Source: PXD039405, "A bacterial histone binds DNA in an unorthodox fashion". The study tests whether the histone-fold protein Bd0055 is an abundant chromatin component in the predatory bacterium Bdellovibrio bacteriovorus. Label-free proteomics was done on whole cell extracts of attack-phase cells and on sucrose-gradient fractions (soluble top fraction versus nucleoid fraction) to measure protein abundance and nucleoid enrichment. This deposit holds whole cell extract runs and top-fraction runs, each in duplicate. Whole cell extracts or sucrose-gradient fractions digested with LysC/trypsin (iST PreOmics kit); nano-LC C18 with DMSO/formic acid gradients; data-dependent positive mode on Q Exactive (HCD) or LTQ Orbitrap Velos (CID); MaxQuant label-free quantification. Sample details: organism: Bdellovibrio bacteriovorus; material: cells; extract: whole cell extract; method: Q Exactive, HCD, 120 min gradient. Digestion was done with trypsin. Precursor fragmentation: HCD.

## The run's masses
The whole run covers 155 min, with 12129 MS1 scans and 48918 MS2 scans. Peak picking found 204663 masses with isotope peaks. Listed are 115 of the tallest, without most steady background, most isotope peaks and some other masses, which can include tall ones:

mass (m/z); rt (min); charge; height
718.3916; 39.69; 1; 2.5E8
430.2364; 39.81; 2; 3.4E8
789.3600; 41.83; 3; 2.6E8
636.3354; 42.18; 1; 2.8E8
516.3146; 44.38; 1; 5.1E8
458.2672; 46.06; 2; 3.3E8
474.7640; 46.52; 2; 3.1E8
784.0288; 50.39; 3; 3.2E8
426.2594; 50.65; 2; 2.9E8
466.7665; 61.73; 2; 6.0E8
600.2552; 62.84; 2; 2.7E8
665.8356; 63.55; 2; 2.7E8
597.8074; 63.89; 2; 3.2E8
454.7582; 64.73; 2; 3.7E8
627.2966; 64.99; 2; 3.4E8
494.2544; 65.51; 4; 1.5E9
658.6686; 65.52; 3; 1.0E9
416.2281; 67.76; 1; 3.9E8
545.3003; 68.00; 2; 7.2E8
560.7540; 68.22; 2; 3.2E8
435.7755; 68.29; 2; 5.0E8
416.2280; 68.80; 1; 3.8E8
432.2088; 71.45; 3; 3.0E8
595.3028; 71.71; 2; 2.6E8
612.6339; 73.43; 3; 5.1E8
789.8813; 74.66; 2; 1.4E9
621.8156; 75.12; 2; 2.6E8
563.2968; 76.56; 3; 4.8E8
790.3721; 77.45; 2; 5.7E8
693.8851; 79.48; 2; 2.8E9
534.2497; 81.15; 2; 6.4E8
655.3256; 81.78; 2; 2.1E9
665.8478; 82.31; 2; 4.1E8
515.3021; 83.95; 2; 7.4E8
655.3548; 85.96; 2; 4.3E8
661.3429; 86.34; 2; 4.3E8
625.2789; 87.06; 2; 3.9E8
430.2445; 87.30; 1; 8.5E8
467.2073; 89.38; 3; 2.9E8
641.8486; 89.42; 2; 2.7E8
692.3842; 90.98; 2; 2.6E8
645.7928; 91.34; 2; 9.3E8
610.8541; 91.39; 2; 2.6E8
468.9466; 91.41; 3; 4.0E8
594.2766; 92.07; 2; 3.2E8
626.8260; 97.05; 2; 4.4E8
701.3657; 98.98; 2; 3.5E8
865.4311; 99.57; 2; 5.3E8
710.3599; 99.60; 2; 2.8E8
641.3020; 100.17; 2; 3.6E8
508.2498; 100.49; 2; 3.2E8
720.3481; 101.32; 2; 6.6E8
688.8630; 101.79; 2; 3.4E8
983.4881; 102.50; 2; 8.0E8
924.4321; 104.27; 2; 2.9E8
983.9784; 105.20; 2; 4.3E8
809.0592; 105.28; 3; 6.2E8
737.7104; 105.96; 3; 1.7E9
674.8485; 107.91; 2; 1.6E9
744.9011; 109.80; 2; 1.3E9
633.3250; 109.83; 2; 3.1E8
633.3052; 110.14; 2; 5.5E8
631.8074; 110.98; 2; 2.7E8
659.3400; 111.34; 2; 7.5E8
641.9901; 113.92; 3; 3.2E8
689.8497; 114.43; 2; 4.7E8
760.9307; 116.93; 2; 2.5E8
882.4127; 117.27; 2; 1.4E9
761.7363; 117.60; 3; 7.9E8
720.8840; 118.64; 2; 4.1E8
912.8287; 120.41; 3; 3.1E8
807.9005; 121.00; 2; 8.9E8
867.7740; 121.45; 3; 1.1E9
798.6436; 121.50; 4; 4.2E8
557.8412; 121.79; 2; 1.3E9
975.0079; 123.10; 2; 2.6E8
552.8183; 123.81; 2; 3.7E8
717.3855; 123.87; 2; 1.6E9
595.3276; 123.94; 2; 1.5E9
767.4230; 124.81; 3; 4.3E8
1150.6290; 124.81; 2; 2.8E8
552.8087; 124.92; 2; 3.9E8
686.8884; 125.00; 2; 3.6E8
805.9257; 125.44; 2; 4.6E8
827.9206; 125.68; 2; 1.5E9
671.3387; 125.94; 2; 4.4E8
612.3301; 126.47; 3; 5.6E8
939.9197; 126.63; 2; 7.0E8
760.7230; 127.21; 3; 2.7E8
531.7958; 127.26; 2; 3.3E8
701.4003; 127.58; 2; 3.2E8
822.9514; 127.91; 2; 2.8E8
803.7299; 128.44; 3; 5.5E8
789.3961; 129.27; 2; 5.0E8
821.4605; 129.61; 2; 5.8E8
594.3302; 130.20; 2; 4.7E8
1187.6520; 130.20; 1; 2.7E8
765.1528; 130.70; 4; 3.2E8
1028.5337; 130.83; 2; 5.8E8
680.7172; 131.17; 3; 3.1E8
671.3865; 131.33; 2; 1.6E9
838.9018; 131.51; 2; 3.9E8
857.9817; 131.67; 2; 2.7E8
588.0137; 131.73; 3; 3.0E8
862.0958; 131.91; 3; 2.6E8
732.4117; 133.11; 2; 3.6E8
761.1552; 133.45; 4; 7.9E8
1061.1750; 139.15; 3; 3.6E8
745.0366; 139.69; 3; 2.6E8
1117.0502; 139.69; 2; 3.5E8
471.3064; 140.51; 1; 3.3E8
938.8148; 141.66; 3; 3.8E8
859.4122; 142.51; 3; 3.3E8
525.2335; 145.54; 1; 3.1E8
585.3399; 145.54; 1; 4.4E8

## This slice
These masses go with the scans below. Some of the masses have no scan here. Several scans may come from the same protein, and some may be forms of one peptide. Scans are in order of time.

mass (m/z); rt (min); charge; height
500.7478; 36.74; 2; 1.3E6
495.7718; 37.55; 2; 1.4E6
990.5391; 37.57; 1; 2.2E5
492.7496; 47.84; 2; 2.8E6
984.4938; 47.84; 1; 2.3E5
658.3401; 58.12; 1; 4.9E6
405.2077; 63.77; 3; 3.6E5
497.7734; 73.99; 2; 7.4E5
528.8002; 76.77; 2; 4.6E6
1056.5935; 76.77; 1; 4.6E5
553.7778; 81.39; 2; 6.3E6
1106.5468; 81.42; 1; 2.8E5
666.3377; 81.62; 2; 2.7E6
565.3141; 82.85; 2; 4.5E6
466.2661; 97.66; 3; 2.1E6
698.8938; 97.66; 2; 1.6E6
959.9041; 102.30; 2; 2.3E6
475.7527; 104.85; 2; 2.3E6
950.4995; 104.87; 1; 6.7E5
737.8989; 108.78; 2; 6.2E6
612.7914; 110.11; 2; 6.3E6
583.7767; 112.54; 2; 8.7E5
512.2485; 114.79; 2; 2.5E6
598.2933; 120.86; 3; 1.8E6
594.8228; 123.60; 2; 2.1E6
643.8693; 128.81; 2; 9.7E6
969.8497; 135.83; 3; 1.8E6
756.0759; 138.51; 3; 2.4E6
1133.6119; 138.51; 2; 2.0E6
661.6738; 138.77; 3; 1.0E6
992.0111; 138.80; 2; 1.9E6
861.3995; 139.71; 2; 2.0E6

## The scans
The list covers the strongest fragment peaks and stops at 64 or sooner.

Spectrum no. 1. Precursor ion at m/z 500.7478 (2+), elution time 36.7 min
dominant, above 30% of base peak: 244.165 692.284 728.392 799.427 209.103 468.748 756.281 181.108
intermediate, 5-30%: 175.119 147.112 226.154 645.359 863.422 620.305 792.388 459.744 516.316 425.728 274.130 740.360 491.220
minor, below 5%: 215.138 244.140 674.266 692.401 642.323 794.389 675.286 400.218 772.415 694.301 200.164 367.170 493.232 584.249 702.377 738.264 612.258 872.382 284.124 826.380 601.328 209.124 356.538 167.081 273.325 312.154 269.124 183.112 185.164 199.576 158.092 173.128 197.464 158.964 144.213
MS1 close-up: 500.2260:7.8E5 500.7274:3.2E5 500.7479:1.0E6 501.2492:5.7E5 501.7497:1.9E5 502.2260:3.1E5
Peak identities:
ion	m/z
y_1 +R	175.119
y_4 +VLE	516.316
y_5 +E	645.359
y_6 +M(ox)	792.388
y_7 +A	863.422
b_2 +HA	209.103
b_5 +M(ox)EV	584.249
b_7 +LE	826.380
y_1-NH3	158.092
y_3-NH3	400.218
y_6-CH4SO	728.392
y_7-CH4SO	799.427
a_2	181.108
precursor-CH4SO(2+)	468.748
Candidates, best first:
#1 HAM(ox)EVLER	very strong, 99%
From: Mannose-1-phosphate guanyltransferase (Bd1685, Q6MME9)

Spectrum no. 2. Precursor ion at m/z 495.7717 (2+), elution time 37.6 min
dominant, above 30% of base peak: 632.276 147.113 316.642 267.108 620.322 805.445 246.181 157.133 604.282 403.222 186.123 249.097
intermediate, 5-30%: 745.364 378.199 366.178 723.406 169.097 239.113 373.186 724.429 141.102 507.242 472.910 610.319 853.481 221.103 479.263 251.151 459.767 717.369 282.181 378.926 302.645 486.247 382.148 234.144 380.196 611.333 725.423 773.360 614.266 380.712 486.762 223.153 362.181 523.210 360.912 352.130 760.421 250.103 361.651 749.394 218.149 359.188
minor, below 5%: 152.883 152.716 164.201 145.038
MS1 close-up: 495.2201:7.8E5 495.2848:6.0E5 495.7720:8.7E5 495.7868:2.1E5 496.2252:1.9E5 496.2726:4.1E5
Peak identities:
ion	m/z
y_1 +K	147.113
y_2 +V	246.181
y_6	724.429
y_7 +E	853.481
b_2 +HE	267.108
b_3 +I	380.196
b_5 +DH	632.276
b_5(2+)	316.642
b_6 +I	745.364
b_6(2+)	373.186
b_2-H2O	249.097
b_3-H2O	362.181
b_5-H2O	614.266
a_2	239.113
a_5	604.282
a_6	717.369
precursor-H2O(2+)	486.762
internal HI-CO	223.153
internal HI	251.151
internal IDH	366.178
internal IDHI	479.263
Candidates, best first:
#1 HEIDHIVK	very strong, 99%
From: Octaprenyl diphosphate synthase (ispB, Q6MQB9)

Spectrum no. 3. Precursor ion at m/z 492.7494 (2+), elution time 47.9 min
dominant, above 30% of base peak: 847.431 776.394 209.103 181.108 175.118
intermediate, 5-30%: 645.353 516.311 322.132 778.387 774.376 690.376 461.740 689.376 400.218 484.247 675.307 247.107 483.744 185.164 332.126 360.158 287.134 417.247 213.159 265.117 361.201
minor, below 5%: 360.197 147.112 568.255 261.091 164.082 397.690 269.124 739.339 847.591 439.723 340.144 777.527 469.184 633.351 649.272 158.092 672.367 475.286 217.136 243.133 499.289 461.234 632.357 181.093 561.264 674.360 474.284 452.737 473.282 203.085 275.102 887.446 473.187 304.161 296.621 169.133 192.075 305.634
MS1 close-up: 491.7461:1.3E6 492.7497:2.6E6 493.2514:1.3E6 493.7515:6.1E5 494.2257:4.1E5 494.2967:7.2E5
Relative to scan 1, the neutral mass is about 16.00 Da lighter. Shared peaks include scan 1's b_2, y_1, y_4 and y_5. Moved by the same mass: scan 1's b_5 to 568.255, y_6 to 776.394, y_7 to 847.431.
Peak identities:
ion	m/z
y_1 +R	175.118
y_2 +E	304.161
y_3 +L	417.247
y_4 +V	516.311
y_5 +E	645.353
y_6 +M	776.394
y_7 +A	847.431
b_2 +HA	209.103
b_3 +M	340.144
b_4 +E	469.184
b_5 +V	568.255
y_1-NH3	158.092
y_2-NH3	287.134
y_3-NH3	400.218
y_4-NH3	499.289
b_3-H2O	322.132
a_2	181.108
precursor-H2O(2+)	483.744
internal VL-CO	185.164
internal AM	203.085
internal VL	213.159
internal LE	243.133
internal ME	261.091
internal AME	332.126
internal MEV	360.158
precursor-H2O(2+) M+1	484.247
Candidates, best first:
#1 HAMEVLER	very strong, 99%
From: Mannose-1-phosphate guanyltransferase (Bd1685, Q6MME9)

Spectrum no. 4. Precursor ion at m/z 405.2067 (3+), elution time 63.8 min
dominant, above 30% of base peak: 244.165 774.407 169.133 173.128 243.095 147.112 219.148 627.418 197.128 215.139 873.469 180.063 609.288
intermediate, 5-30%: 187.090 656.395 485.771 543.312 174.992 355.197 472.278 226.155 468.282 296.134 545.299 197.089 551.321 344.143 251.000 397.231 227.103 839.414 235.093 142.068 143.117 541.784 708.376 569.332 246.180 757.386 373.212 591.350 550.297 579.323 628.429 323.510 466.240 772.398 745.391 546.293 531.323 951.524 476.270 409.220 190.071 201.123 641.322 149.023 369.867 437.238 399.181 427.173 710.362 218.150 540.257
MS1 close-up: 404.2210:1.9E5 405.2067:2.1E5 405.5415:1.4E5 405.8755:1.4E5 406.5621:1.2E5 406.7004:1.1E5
Peak identities:
ion	m/z
y_1 +K	147.112
y_2 +P	244.165
y_3 +E	373.212
y_5 +GI	543.312
y_6 +L	656.395
y_7(2+) +H	397.231
y_9 +SA	951.524
y_9(2+)	476.270
y_10(2+) +M	541.784
y_2-H2O	226.155
y_3-H2O	355.197
y_4-H2O	468.282
a_2	235.093
internal SAH	296.134
internal SAHL	409.220
internal MSAH	427.173
Candidates, best first:
#1 MMSAHLGIEPK	very strong, 99%
From: Octaprenyl diphosphate synthase (ispB, Q6MQB9)

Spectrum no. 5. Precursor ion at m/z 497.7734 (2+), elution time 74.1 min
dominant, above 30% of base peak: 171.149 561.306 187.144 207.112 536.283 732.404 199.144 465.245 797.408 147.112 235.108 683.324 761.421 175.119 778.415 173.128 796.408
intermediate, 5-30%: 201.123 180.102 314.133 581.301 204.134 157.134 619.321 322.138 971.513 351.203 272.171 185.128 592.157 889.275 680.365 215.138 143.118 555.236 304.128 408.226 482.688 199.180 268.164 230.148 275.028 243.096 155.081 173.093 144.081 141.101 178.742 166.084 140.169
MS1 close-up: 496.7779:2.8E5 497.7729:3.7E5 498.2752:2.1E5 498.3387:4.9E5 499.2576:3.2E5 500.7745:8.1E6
Peak identities:
ion	m/z
y_1 +K	147.112
y_2 +G	204.134
y_3 +F	351.203
y_4 +G	408.226
y_5 +G	465.245
y_6 +A	536.283
y_7 +M(ox)	683.324
y_8 +L	796.408
b_2 +VV	199.144
y_7-CH4SO	619.321
y_8-CH4SO	732.404
a_2	171.149
Candidates, best first:
#1 VVLM(ox)AGGFGK	very strong, 99%
From: Mannose-1-phosphate guanyltransferase (Bd1685, Q6MME9)

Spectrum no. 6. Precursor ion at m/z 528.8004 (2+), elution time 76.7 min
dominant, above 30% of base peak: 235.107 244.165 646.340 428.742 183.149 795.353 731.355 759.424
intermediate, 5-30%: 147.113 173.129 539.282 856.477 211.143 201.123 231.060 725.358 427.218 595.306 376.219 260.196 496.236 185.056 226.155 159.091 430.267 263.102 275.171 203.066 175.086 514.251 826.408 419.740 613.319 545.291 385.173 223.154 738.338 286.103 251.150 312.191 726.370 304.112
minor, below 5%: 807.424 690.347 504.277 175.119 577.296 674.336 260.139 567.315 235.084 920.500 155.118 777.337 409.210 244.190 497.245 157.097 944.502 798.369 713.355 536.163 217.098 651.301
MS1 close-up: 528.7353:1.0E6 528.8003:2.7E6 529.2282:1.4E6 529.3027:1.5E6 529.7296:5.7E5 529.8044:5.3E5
Peak identities:
ion	m/z
y_1 +K	147.113
y_2 +P	244.165
y_4 +SV	430.267
y_5 +D	545.291
y_6 +T	646.340
y_7 +L	759.424
y_8 +P	856.477
y_8(2+)	428.742
b_2 +LS	201.123
y_2-H2O	226.155
y_8-H2O(2+)	419.740
a_2	173.129
internal TDS-H2O	286.103
internal TDS	304.112
internal PLT	312.191
internal PLTD	427.218
internal PLTDS	514.251
internal PLTDSV	613.319
Candidates, best first:
#1 LSPLTDSVPK	very strong, 99%
From: Mannose-1-phosphate guanyltransferase (Bd1685, Q6MME9)

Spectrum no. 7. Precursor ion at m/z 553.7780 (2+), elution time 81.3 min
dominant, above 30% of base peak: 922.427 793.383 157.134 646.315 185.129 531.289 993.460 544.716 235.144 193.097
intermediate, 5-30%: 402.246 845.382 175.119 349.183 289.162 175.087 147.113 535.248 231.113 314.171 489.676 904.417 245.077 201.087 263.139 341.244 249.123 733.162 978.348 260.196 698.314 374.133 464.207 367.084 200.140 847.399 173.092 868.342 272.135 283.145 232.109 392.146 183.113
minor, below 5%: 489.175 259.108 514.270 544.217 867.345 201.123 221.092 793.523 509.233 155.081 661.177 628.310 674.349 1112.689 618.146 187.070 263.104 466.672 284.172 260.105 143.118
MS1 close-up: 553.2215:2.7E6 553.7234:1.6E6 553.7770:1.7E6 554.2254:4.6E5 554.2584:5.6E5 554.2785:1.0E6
Peak identities:
ion	m/z
y_1 +R	175.119
y_2 +N	289.162
y_3 +I	402.246
y_4 +E	531.289
y_5 +D	646.315
y_6 +F	793.383
y_7 +E	922.427
y_8 +A	993.460
b_2 +LA	185.129
b_3 +E	314.171
y_2-NH3	272.135
y_5-H2O	628.310
y_7-H2O	904.417
a_2	157.134
internal AE-CO	173.092
internal AE	201.087
internal DE	245.077
internal FD	263.104
internal EFD-H2O	374.133
internal EFD	392.146
Candidates, best first:
#1 LAEFDEINR	very strong, 99%
From: Octaprenyl diphosphate synthase (ispB, Q6MQB9)

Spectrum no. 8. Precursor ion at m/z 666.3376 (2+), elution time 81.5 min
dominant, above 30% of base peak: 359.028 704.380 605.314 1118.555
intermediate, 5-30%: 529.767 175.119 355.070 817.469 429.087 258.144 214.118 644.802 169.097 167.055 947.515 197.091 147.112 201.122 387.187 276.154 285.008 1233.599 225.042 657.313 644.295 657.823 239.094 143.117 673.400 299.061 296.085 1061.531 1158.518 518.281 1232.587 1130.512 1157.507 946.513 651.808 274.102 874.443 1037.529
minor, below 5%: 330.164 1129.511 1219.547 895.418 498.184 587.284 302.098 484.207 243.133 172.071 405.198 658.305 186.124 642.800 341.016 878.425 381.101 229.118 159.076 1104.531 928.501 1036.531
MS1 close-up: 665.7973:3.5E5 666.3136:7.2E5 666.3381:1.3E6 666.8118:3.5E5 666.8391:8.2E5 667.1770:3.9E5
Peak identities:
ion	m/z
y_1 +K	147.112
y_2 +E	276.154
y_3 +E	405.198
y_4 +I	518.281
y_5 +S	605.314
y_6 +V	704.380
y_7 +I	817.469
y_8 +E	946.513
y_9 +D	1061.531
y_10 +G	1118.555
y_11 +N	1232.587
b_2 +VN	214.118
y_2-H2O	258.144
y_3-H2O	387.187
y_8-H2O	928.501
b_2-NH3	197.091
b_5-NH3	498.184
a_2	186.124
precursor-NH3(2+)	657.823
internal GDE	302.098
internal SIE	330.164
y_11 M+1	1233.599
Candidates, best first:
#1 VNGDEIVSIEEK	very strong, 99%
From: Mannose-1-phosphate guanyltransferase (Bd1685, Q6MME9)

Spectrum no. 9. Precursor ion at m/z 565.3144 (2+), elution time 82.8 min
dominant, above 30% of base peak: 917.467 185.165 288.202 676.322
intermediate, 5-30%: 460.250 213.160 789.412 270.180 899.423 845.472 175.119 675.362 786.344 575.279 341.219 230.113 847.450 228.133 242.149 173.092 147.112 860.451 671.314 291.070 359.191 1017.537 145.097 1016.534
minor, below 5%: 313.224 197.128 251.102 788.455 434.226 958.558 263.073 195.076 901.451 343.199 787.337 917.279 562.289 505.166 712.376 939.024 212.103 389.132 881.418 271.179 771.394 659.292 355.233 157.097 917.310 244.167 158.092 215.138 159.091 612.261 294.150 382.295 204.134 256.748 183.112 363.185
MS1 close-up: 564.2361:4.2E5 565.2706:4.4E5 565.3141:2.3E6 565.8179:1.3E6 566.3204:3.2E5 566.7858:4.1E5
Peak identities:
ion	m/z
y_1 +R	175.119
y_2 +I	288.202
y_4 +GD	460.250
y_5 +D	575.279
y_6 +T	676.322
y_7 +L	789.412
y_8 +A	860.451
y_9 +G	917.467
y_10 +V	1016.534
b_2 +LV	213.160
b_3 +G	270.180
b_4 +A	341.219
y_1-NH3	158.092
y_2-NH3	271.179
y_6-NH3	659.292
y_7-H2O	771.394
a_2	185.165
a_4	313.224
internal VG	157.097
internal LT-H2O	197.128
internal LT	215.138
internal VGA	228.133
internal GAL	242.149
internal GALT	343.199
internal TDGD	389.132
y_10 M+1	1017.537
Candidates, best first:
#1 LVGALTDGDIR	very strong, 99%
From: Mannose-1-phosphate guanyltransferase (Bd1685, Q6MME9)

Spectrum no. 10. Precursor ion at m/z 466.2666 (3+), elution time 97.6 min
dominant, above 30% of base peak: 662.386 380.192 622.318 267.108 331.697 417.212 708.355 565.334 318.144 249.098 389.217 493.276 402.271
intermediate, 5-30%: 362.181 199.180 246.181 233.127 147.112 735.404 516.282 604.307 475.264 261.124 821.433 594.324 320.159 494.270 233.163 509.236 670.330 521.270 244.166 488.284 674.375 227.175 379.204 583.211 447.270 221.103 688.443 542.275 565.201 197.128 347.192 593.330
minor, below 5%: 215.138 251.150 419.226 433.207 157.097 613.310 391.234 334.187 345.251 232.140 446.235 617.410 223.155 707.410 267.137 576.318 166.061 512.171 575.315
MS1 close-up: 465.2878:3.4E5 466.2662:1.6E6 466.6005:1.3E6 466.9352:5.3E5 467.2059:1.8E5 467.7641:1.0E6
Peak identities:
ion	m/z
y_1 +K	147.112
y_2 +V	246.181
y_3 +V	345.251
y_4 +G	402.271
y_5 +Y	565.334
y_6 +P	662.386
y_6(2+)	331.697
b_2 +EH	267.108
b_3 +I	380.192
b_4 +I	493.276
b_5 +E	622.318
b_6 +I	735.404
b_2-H2O	249.098
b_3-H2O	362.181
b_4-H2O	475.264
b_5-H2O	604.307
a_5	594.324
a_6	707.410
internal GV	157.097
internal II-CO	199.180
internal HI-CO	223.155
internal II	227.175
internal PY-CO	233.127
internal HI	251.150
internal PY	261.124
internal PYG	318.144
internal YGV	320.159
internal PYGV	417.212
internal YGVV	419.226
internal PYGVV	516.282
Candidates, best first:
#1 EHIIEIPYGVVK	very strong, 99%
From: Mannose-1-phosphate guanyltransferase (Bd1685, Q6MME9)

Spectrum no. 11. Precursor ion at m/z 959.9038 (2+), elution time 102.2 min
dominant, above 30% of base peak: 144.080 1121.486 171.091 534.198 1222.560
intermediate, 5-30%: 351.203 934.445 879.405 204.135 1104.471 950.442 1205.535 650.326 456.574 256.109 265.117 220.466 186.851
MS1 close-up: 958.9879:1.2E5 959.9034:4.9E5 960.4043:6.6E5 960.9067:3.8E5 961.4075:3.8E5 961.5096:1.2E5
Peak identities: nothing assigned
Candidates, best first: unknown

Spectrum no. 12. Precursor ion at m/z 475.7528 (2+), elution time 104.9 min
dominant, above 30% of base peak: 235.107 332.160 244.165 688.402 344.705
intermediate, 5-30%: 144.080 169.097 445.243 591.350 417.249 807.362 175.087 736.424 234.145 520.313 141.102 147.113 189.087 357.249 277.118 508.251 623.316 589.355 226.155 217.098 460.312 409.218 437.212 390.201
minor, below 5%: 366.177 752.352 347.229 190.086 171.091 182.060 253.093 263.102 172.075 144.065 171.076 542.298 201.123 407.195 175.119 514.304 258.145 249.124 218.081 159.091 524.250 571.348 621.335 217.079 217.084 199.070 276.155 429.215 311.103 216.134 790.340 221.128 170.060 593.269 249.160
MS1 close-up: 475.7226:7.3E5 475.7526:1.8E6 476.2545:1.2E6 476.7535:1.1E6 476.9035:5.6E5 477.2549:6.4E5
Peak identities:
ion	m/z
y_1 +K	147.113
y_2 +P	244.165
y_3 +L	357.249
y_4 +Y	520.313
y_5 +A	591.350
y_6 +P	688.402
y_6(2+)	344.705
b_2 +DF	263.102
y_2-H2O	226.155
a_2	235.107
a_3	332.160
internal PA-CO	141.102
internal PA	169.097
internal PAYL	445.243
internal PAYLP	542.298
Candidates, best first:
#1 DFPAYLPK	very strong, 99%
From: Octaprenyl diphosphate synthase (ispB, Q6MQB9)

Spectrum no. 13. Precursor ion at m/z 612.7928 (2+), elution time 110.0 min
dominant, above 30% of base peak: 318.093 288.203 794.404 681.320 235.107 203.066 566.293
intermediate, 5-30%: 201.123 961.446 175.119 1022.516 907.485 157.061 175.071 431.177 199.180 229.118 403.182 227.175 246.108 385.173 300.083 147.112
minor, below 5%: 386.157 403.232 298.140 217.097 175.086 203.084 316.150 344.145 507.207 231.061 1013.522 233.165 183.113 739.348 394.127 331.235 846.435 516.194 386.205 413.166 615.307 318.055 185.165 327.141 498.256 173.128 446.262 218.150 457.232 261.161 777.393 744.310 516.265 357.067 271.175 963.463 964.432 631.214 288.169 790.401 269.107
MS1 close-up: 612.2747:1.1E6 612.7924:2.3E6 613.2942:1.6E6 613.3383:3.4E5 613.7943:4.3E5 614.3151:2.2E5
Peak identities:
ion	m/z
y_1 +R	175.119
y_2 +I	288.203
y_3 +D	403.232
y_4 +Y	566.293
y_5 +D	681.320
y_6 +L	794.404
y_7 +L	907.485
y_8 +D	1022.516
b_2 +SD	203.066
b_3 +D	318.093
b_4 +L	431.177
y_2-NH3	271.175
y_3-NH3	386.205
b_3-H2O	300.083
b_4-H2O	413.166
a_2	175.071
a_4	403.182
internal LL-CO	199.180
internal DL-CO	201.123
internal LL	227.175
internal DL	229.118
internal DD	231.061
internal DDL	344.145
internal DYD	394.127
internal DDLL	457.232
internal LDYD	507.207
Candidates, best first:
#1 SDDLLDYDIR	very strong, 99%
From: Octaprenyl diphosphate synthase (ispB, Q6MQB9)

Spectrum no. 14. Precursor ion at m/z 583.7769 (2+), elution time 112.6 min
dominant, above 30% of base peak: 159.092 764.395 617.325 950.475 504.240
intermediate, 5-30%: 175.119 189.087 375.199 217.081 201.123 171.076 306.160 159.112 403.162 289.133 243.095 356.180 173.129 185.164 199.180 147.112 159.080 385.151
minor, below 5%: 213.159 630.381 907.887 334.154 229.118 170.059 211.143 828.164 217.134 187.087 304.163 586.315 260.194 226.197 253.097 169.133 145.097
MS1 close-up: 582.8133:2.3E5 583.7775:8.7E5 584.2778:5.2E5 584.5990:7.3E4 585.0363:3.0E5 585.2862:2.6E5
Peak identities:
ion	m/z
y_1 +R	175.119
y_2 +E	304.163
y_3 +A	375.199
y_4 +E	504.240
y_5 +L	617.325
y_6 +F	764.395
y_7 +W	950.475
b_2 +TD	217.081
b_3 +W	403.162
b_3-H2O	385.151
a_2	189.087
internal WF-CO	306.160
internal WF	334.154
imm. W	159.092
Candidates, best first:
#1 TDWFLEAER	very strong, 99%
From: HAD family hydrolase (Bd3106, Q6MIP5)

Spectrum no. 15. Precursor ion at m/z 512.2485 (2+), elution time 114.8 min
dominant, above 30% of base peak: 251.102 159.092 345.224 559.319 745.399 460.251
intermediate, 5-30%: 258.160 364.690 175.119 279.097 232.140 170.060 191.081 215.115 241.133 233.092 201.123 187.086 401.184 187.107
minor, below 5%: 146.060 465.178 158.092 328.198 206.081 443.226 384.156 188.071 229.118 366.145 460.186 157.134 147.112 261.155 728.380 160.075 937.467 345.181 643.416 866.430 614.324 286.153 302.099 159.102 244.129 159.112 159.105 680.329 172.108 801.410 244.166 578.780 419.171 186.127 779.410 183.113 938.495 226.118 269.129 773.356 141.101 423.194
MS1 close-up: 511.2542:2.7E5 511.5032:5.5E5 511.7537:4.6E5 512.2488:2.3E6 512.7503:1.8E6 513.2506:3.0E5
Peak identities:
ion	m/z
y_1 +R	175.119
y_2 +G	232.140
y_3 +I	345.224
y_4 +D	460.251
y_5 +V	559.319
y_6 +W	745.399
b_2 +DY	279.097
b_3 +W	465.178
y_1-NH3	158.092
y_2-NH3	215.115
y_3-NH3	328.198
y_4-NH3	443.226
y_6-NH3(2+)	364.690
a_2	251.102
internal DI-CO	201.123
internal DI	229.118
internal WV-CO	258.160
internal WV	286.153
internal WVD	401.184
imm. W	159.092
Candidates, best first:
#1 DYWVDIGR	very strong, 99%
From: Mannose-1-phosphate guanyltransferase (Bd1685, Q6MME9)

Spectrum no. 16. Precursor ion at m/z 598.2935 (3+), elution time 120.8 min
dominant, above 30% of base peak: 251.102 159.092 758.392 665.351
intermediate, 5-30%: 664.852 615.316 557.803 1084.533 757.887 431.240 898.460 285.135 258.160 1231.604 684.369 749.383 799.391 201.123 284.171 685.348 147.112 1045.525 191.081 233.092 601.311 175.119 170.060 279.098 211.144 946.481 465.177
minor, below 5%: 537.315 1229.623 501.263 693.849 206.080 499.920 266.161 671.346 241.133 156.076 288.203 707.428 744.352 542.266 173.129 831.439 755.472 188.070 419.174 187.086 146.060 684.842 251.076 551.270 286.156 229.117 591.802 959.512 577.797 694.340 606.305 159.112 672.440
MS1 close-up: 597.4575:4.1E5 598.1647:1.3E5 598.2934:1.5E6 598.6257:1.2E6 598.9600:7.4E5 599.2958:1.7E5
Relative to scan 15, this peptide measures about 769.38 Da heavier. Shared peaks include that scan's b_2 and b_3. Shifted by that mass: scan 15's y_4 to 1229.623 (y_10 here).
Peak identities:
ion	m/z
y_1 +K	147.112
y_2 +H	284.171
y_3 +F	431.240
y_8(2+)	501.263
y_9(2+) +I	557.803
y_10 +D	1229.623
y_10(2+)	615.316
y_11(2+) +V	664.852
y_12(2+) +W	757.887
b_2 +DY	279.098
b_3 +W	465.177
y_2-H2O	266.161
y_10-H2O(2+)	606.305
y_12-NH3(2+)	749.383
b_9-NH3(2+)	551.270
a_2	251.102
internal DI-CO	201.123
internal DI	229.117
internal WV-CO	258.160
internal FH	285.135
internal WV	286.156
imm. W	159.092
y_11(2+) M+1	665.351
y_12(2+) M+1	758.392
Candidates, best first:
#1 DYWVDIGRLEDFHK	very strong, 99%
From: Mannose-1-phosphate guanyltransferase (Bd1685, Q6MME9)

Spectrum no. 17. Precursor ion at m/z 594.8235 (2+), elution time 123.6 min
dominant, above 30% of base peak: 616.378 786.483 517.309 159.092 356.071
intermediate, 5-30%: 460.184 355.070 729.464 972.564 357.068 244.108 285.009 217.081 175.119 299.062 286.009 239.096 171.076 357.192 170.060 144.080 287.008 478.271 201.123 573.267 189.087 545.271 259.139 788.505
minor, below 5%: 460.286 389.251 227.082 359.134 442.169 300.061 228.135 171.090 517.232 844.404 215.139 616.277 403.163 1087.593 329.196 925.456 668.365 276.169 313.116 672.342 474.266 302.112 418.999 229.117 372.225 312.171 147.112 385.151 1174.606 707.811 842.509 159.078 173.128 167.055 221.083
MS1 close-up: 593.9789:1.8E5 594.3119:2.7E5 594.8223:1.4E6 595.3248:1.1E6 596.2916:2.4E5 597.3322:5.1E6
Peak identities:
ion	m/z
y_1 +R	175.119
y_2 +T	276.169
y_3 +L	389.251
y_4 +A	460.286
y_5 +G	517.309
y_6 +V	616.378
y_7 +I	729.464
y_8 +G	786.483
y_9 +W	972.564
y_10 +D	1087.593
b_2 +TD	217.081
b_3 +W	403.163
b_4 +G	460.184
b_5 +I	573.267
b_6 +V	672.342
y_2-NH3	259.139
y_3-NH3	372.225
y_9-NH3(2+)	478.271
b_3-H2O	385.151
b_4-H2O	442.169
a_2	189.087
a_5	545.271
internal LT	215.139
internal VGA	228.135
internal WG	244.108
internal DW	302.112
internal WGI	357.192
internal DWG	359.134
imm. W	159.092
Candidates, best first:
#1 TDWGIVGALTR	very strong, 99%
From: HAD family hydrolase (Bd3106, Q6MIP5)

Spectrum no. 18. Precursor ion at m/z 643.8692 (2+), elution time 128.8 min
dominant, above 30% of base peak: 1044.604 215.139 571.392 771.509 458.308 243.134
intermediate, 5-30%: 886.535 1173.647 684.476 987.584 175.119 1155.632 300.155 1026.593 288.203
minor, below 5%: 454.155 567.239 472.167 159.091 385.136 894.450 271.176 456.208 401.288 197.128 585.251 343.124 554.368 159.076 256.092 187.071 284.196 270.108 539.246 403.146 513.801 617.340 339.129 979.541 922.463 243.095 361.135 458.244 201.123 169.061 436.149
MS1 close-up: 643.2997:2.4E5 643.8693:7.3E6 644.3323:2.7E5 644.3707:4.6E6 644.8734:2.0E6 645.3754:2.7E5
Peak identities:
ion	m/z
y_1 +R	175.119
y_2 +L	288.203
y_3 +L	401.288
y_4 +G	458.308
y_5 +L	571.392
y_6 +I	684.476
y_7 +S	771.509
y_8 +D	886.535
y_9 +T	987.584
y_10 +G	1044.604
y_11 +E	1173.647
b_2 +IE	243.134
b_3 +G	300.155
y_2-NH3	271.176
y_5-NH3	554.368
y_10-H2O	1026.593
y_10-H2O(2+)	513.801
y_11-H2O	1155.632
b_6-H2O	585.251
a_2	215.139
internal GT	159.076
internal EG-H2O	169.061
internal EG	187.071
internal SI	201.123
internal ILG	284.196
internal GTDS	361.135
internal EGTD	403.146
Candidates, best first:
#1 IEGTDSILGLLR	very strong, 99%
From: Mannose-1-phosphate guanyltransferase (Bd1685, Q6MME9)

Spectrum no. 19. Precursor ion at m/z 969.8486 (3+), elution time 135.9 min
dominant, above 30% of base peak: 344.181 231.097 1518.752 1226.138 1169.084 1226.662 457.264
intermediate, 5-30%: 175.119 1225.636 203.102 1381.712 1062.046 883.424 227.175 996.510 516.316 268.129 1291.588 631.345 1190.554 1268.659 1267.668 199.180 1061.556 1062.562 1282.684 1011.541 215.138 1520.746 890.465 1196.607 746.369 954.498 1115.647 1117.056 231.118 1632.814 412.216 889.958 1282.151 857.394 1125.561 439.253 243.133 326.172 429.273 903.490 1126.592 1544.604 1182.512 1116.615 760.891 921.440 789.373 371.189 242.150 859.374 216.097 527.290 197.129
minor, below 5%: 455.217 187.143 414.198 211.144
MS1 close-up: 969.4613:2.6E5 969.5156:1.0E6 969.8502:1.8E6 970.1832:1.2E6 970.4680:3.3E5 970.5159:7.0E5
Peak identities:
ion	m/z
y_1 +R	175.119
y_4 +LID	516.316
y_5 +D	631.345
y_6 +D	746.369
y_7 +H	883.424
y_8 +L	996.510
y_10 +SL	1196.607
y_11 +A	1267.668
y_12 +N	1381.712
y_13 +H	1518.752
y_15(2+) +FI	889.958
y_16(2+) +E	954.498
y_18(2+) +TI	1061.556
y_19(2+) +Q	1125.561
y_20(2+) +S	1169.084
y_21(2+) +L	1225.636
b_2 +TE	231.097
b_3 +L	344.181
b_4 +L	457.264
y_19-NH3(2+)	1117.056
b_3-H2O	326.172
b_4-H2O	439.253
b_16-H2O(2+)	890.465
a_2	203.102
a_4	429.273
internal TI-CO	187.143
internal TI-H2O	197.129
internal LL-CO	199.180
internal TI	215.138
internal SQ	216.097
internal LL	227.175
internal EL	243.133
y_21(2+) M+1	1226.138
Candidates, best first:
#1 TELLLSQTIEFIHNASLLHDDLIDR via the M+1 peak	very strong, 99%
From: Octaprenyl diphosphate synthase (ispB, Q6MQB9)

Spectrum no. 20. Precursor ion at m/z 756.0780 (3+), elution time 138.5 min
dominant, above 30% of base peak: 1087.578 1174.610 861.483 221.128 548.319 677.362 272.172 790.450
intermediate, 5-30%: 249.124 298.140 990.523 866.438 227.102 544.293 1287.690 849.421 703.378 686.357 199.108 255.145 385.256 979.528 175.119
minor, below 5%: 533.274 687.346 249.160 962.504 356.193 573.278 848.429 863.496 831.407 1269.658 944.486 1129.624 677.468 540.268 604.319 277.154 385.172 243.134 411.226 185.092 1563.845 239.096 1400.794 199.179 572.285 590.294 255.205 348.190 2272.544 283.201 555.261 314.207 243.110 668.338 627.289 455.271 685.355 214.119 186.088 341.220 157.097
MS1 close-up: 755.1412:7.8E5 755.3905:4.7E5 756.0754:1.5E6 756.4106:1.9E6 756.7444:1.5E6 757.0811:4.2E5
Peak identities:
ion	m/z
y_1 +R	175.119
y_2 +P	272.172
y_3 +I	385.256
y_4 +Y	548.319
y_5 +E	677.362
y_6 +L	790.450
y_7 +A	861.483
y_8 +E	990.523
y_9 +P	1087.578
y_9(2+)	544.293
y_10 +S	1174.610
y_11 +L	1287.690
y_13 +YI	1563.845
b_2 +TF	249.124
b_3 +V	348.190
b_5 +NA	533.274
b_6 +G	590.294
b_7 +I	703.378
b_8 +Y	866.438
b_9 +I	979.528
y_2-NH3	255.145
b_6-H2O	572.285
b_7-NH3	686.357
b_8-H2O	848.429
b_8-NH3	849.421
b_9-NH3	962.504
a_2	221.128
internal SP-CO	157.097
internal SP	185.092
internal NA	186.088
internal PE-CO	199.108
internal VN	214.119
internal PE	227.102
internal NAG	243.110
internal LE	243.134
internal IY-CO	249.160
internal IY	277.154
internal PEA	298.140
internal ILS	314.207
internal NAGI	356.193
internal SPEA	385.172
internal PEAL	411.226
internal PEALE	540.268
Candidates, best first:
#1 TFVNAGIYILSPEALEYIPR	very strong, 99%
From: Mannose-1-phosphate guanyltransferase (Bd1685, Q6MME9)

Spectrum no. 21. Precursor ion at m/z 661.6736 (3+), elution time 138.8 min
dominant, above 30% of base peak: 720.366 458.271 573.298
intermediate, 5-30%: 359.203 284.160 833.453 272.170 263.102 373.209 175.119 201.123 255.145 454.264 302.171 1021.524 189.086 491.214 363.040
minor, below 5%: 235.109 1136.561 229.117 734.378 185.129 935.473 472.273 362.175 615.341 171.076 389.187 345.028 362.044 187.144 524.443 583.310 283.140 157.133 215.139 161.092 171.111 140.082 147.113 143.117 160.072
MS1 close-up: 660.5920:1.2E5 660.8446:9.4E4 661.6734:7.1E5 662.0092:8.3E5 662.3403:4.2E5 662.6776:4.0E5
Peak identities:
ion	m/z
y_1 +R	175.119
y_2 +P	272.170
y_3 +S	359.203
y_4 +V	458.271
y_5 +D	573.298
y_6 +F	720.366
y_7 +L	833.453
y_9 +ST	1021.524
y_10 +D	1136.561
b_2 +TS	189.086
b_3 +L	302.171
b_4 +A	373.209
b_5 +V	472.273
b_7 +FD	734.378
y_2-NH3	255.145
b_2-H2O	171.076
b_3-H2O	284.160
b_5-H2O	454.264
a_2	161.092
internal AV-CO	143.117
internal LA-CO	157.133
internal AV	171.111
internal LA	185.129
internal TL-CO	187.144
internal SL	201.123
internal TL	215.139
internal DL	229.117
internal FD-CO	235.109
internal FD	263.102
internal FDLD	491.214
Candidates, best first:
#1 TSLAVFDLDSTLFDVSPR	very strong, 99%
From: HAD family hydrolase (Bd3106, Q6MIP5)

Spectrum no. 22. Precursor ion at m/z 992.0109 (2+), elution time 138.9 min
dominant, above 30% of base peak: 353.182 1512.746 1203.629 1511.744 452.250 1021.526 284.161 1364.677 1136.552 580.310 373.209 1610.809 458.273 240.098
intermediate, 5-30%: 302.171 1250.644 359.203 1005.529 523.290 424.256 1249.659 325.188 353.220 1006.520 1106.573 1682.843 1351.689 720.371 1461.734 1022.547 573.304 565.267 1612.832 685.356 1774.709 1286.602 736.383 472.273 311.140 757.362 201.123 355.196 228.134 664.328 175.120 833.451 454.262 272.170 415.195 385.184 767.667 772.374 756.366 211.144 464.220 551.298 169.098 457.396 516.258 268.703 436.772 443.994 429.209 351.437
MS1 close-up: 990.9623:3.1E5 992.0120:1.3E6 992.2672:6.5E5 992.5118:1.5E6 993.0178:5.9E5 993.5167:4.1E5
Same neutral mass as scan 21, at another charge and at about the same time. Shared peaks include that scan's y_2, y_3, y_4, y_5, y_6, y_7, y_9 and y_10.
Peak identities:
ion	m/z
y_1 +R	175.120
y_2 +P	272.170
y_3 +S	359.203
y_4 +V	458.273
y_5 +D	573.304
y_6 +F	720.371
y_7 +L	833.451
y_9 +ST	1021.526
y_10 +D	1136.552
y_11 +L	1249.659
y_12 +D	1364.677
y_13 +F	1511.744
y_13(2+)	756.366
y_14 +V	1610.809
b_3 +TSL	302.171
b_4 +A	373.209
b_5 +V	472.273
b_3-H2O	284.161
b_4-H2O	355.196
b_5-H2O	454.262
y_13 M+1	1512.746
Candidates, best first:
#1 TSLAVFDLDSTLFDVSPR	very strong, 99%
From: HAD family hydrolase (Bd3106, Q6MIP5)

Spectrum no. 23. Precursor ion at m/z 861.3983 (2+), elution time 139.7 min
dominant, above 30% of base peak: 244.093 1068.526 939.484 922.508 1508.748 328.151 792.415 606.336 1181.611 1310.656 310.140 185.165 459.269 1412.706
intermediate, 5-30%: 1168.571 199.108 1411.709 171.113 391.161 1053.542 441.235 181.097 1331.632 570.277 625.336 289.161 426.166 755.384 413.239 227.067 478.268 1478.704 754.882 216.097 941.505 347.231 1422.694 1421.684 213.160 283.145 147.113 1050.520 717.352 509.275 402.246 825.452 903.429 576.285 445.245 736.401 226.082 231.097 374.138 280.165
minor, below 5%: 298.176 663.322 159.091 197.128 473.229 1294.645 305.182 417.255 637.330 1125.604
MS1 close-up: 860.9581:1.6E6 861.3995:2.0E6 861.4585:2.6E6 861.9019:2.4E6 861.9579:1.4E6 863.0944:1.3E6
Peak identities:
ion	m/z
y_1 +K	147.113
y_3 +SL	347.231
y_4 +M	478.268
y_5 +F	625.336
y_7 +SL	825.452
y_8 +P	922.508
y_9 +M	1053.542
y_10 +D	1168.571
y_11 +Y	1331.632
y_12 +F	1478.704
b_2 +DQ	244.093
b_3 +F	391.161
b_2-H2O	226.082
b_2-NH3	227.067
b_3-NH3	374.138
a_2	216.097
internal PSL-H2O	280.165
internal PSL	298.176
internal FYD	426.166
internal PSLF	445.245
internal PSLFM	576.285
Candidates, best first:
#1 DQFYDMPSLFMSLK	very strong, 99%
From: Mannose-1-phosphate guanyltransferase (Bd1685, Q6MME9)
Probable second peptide in the scan: VIPTEIEFWFGLGGR, 2+, precursor 860.96. Ions: b_2 213.160, y_3 289.161, y_4 402.246, y_5 459.269, y_6 606.336, y_7 792.415, y_8 939.484, y_9 1068.526, y_10 1181.611, y_11 1310.656, y_13 1508.748

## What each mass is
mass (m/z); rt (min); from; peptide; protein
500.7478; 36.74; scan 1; HAM(ox)EVLER; Mannose-1-phosphate guanyltransferase (Q6MME9)
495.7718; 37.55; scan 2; HEIDHIVK; ispB
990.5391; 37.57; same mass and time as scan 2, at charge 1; HEIDHIVK; ispB
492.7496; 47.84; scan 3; HAMEVLER; Mannose-1-phosphate guanyltransferase (Q6MME9)
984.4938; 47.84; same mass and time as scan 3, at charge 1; HAMEVLER; Mannose-1-phosphate guanyltransferase (Q6MME9)
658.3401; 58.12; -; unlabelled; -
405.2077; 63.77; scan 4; MMSAHLGIEPK; ispB
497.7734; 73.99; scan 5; VVLM(ox)AGGFGK; Mannose-1-phosphate guanyltransferase (Q6MME9)
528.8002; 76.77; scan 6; LSPLTDSVPK; Mannose-1-phosphate guanyltransferase (Q6MME9)
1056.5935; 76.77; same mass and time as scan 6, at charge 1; LSPLTDSVPK; Mannose-1-phosphate guanyltransferase (Q6MME9)
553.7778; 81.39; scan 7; LAEFDEINR; ispB
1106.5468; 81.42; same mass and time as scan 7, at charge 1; LAEFDEINR; ispB
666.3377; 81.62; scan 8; VNGDEIVSIEEK; Mannose-1-phosphate guanyltransferase (Q6MME9)
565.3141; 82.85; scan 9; LVGALTDGDIR; Mannose-1-phosphate guanyltransferase (Q6MME9)
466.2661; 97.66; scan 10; EHIIEIPYGVVK; Mannose-1-phosphate guanyltransferase (Q6MME9)
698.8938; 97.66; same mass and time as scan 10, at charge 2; EHIIEIPYGVVK; Mannose-1-phosphate guanyltransferase (Q6MME9)
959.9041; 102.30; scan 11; unlabelled; -
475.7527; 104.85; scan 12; DFPAYLPK; ispB
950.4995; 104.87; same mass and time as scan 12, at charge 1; DFPAYLPK; ispB
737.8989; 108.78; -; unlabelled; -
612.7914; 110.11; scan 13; SDDLLDYDIR; ispB
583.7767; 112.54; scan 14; TDWFLEAER; HAD family hydrolase (Q6MIP5)
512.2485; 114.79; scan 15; DYWVDIGR; Mannose-1-phosphate guanyltransferase (Q6MME9)
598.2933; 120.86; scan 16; DYWVDIGRLEDFHK; Mannose-1-phosphate guanyltransferase (Q6MME9)
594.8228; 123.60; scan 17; TDWGIVGALTR; HAD family hydrolase (Q6MIP5)
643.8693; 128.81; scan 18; IEGTDSILGLLR; Mannose-1-phosphate guanyltransferase (Q6MME9)
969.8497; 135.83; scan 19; TELLLSQTIEFIHNASLLHDDLIDR via the M+1 peak; ispB
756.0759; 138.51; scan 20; TFVNAGIYILSPEALEYIPR; Mannose-1-phosphate guanyltransferase (Q6MME9)
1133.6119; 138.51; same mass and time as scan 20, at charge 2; TFVNAGIYILSPEALEYIPR; Mannose-1-phosphate guanyltransferase (Q6MME9)
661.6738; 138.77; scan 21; TSLAVFDLDSTLFDVSPR; HAD family hydrolase (Q6MIP5)
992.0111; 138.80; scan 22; TSLAVFDLDSTLFDVSPR; HAD family hydrolase (Q6MIP5)
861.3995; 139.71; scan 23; DQFYDMPSLFMSLK; Mannose-1-phosphate guanyltransferase (Q6MME9)

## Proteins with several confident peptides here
- Scans 1, 3, 5, 6, 8, 9, 10, 15, 16, 18, 20 and 23: 11 peptides of Mannose-1-phosphate guanyltransferase (Bd1685, Q6MME9). These scans cover residues 17-24, 39-49, 106-117, 122-131, 133-142, 252-275, 280-313 and 326-339 of its 350 residues.
- Scans 2, 4, 7, 12, 13 and 19: 6 peptides of Octaprenyl diphosphate synthase (ispB, Q6MQB9). These scans cover residues 15-22, 44-79, 201-210, 240-247 and 268-276 of its 318 residues.
- Scans 14, 17, 21 and 22: 3 peptides of HAD family hydrolase (Bd3106, Q6MIP5). These scans cover residues 21-38, 71-81 and 179-187 of its 245 residues.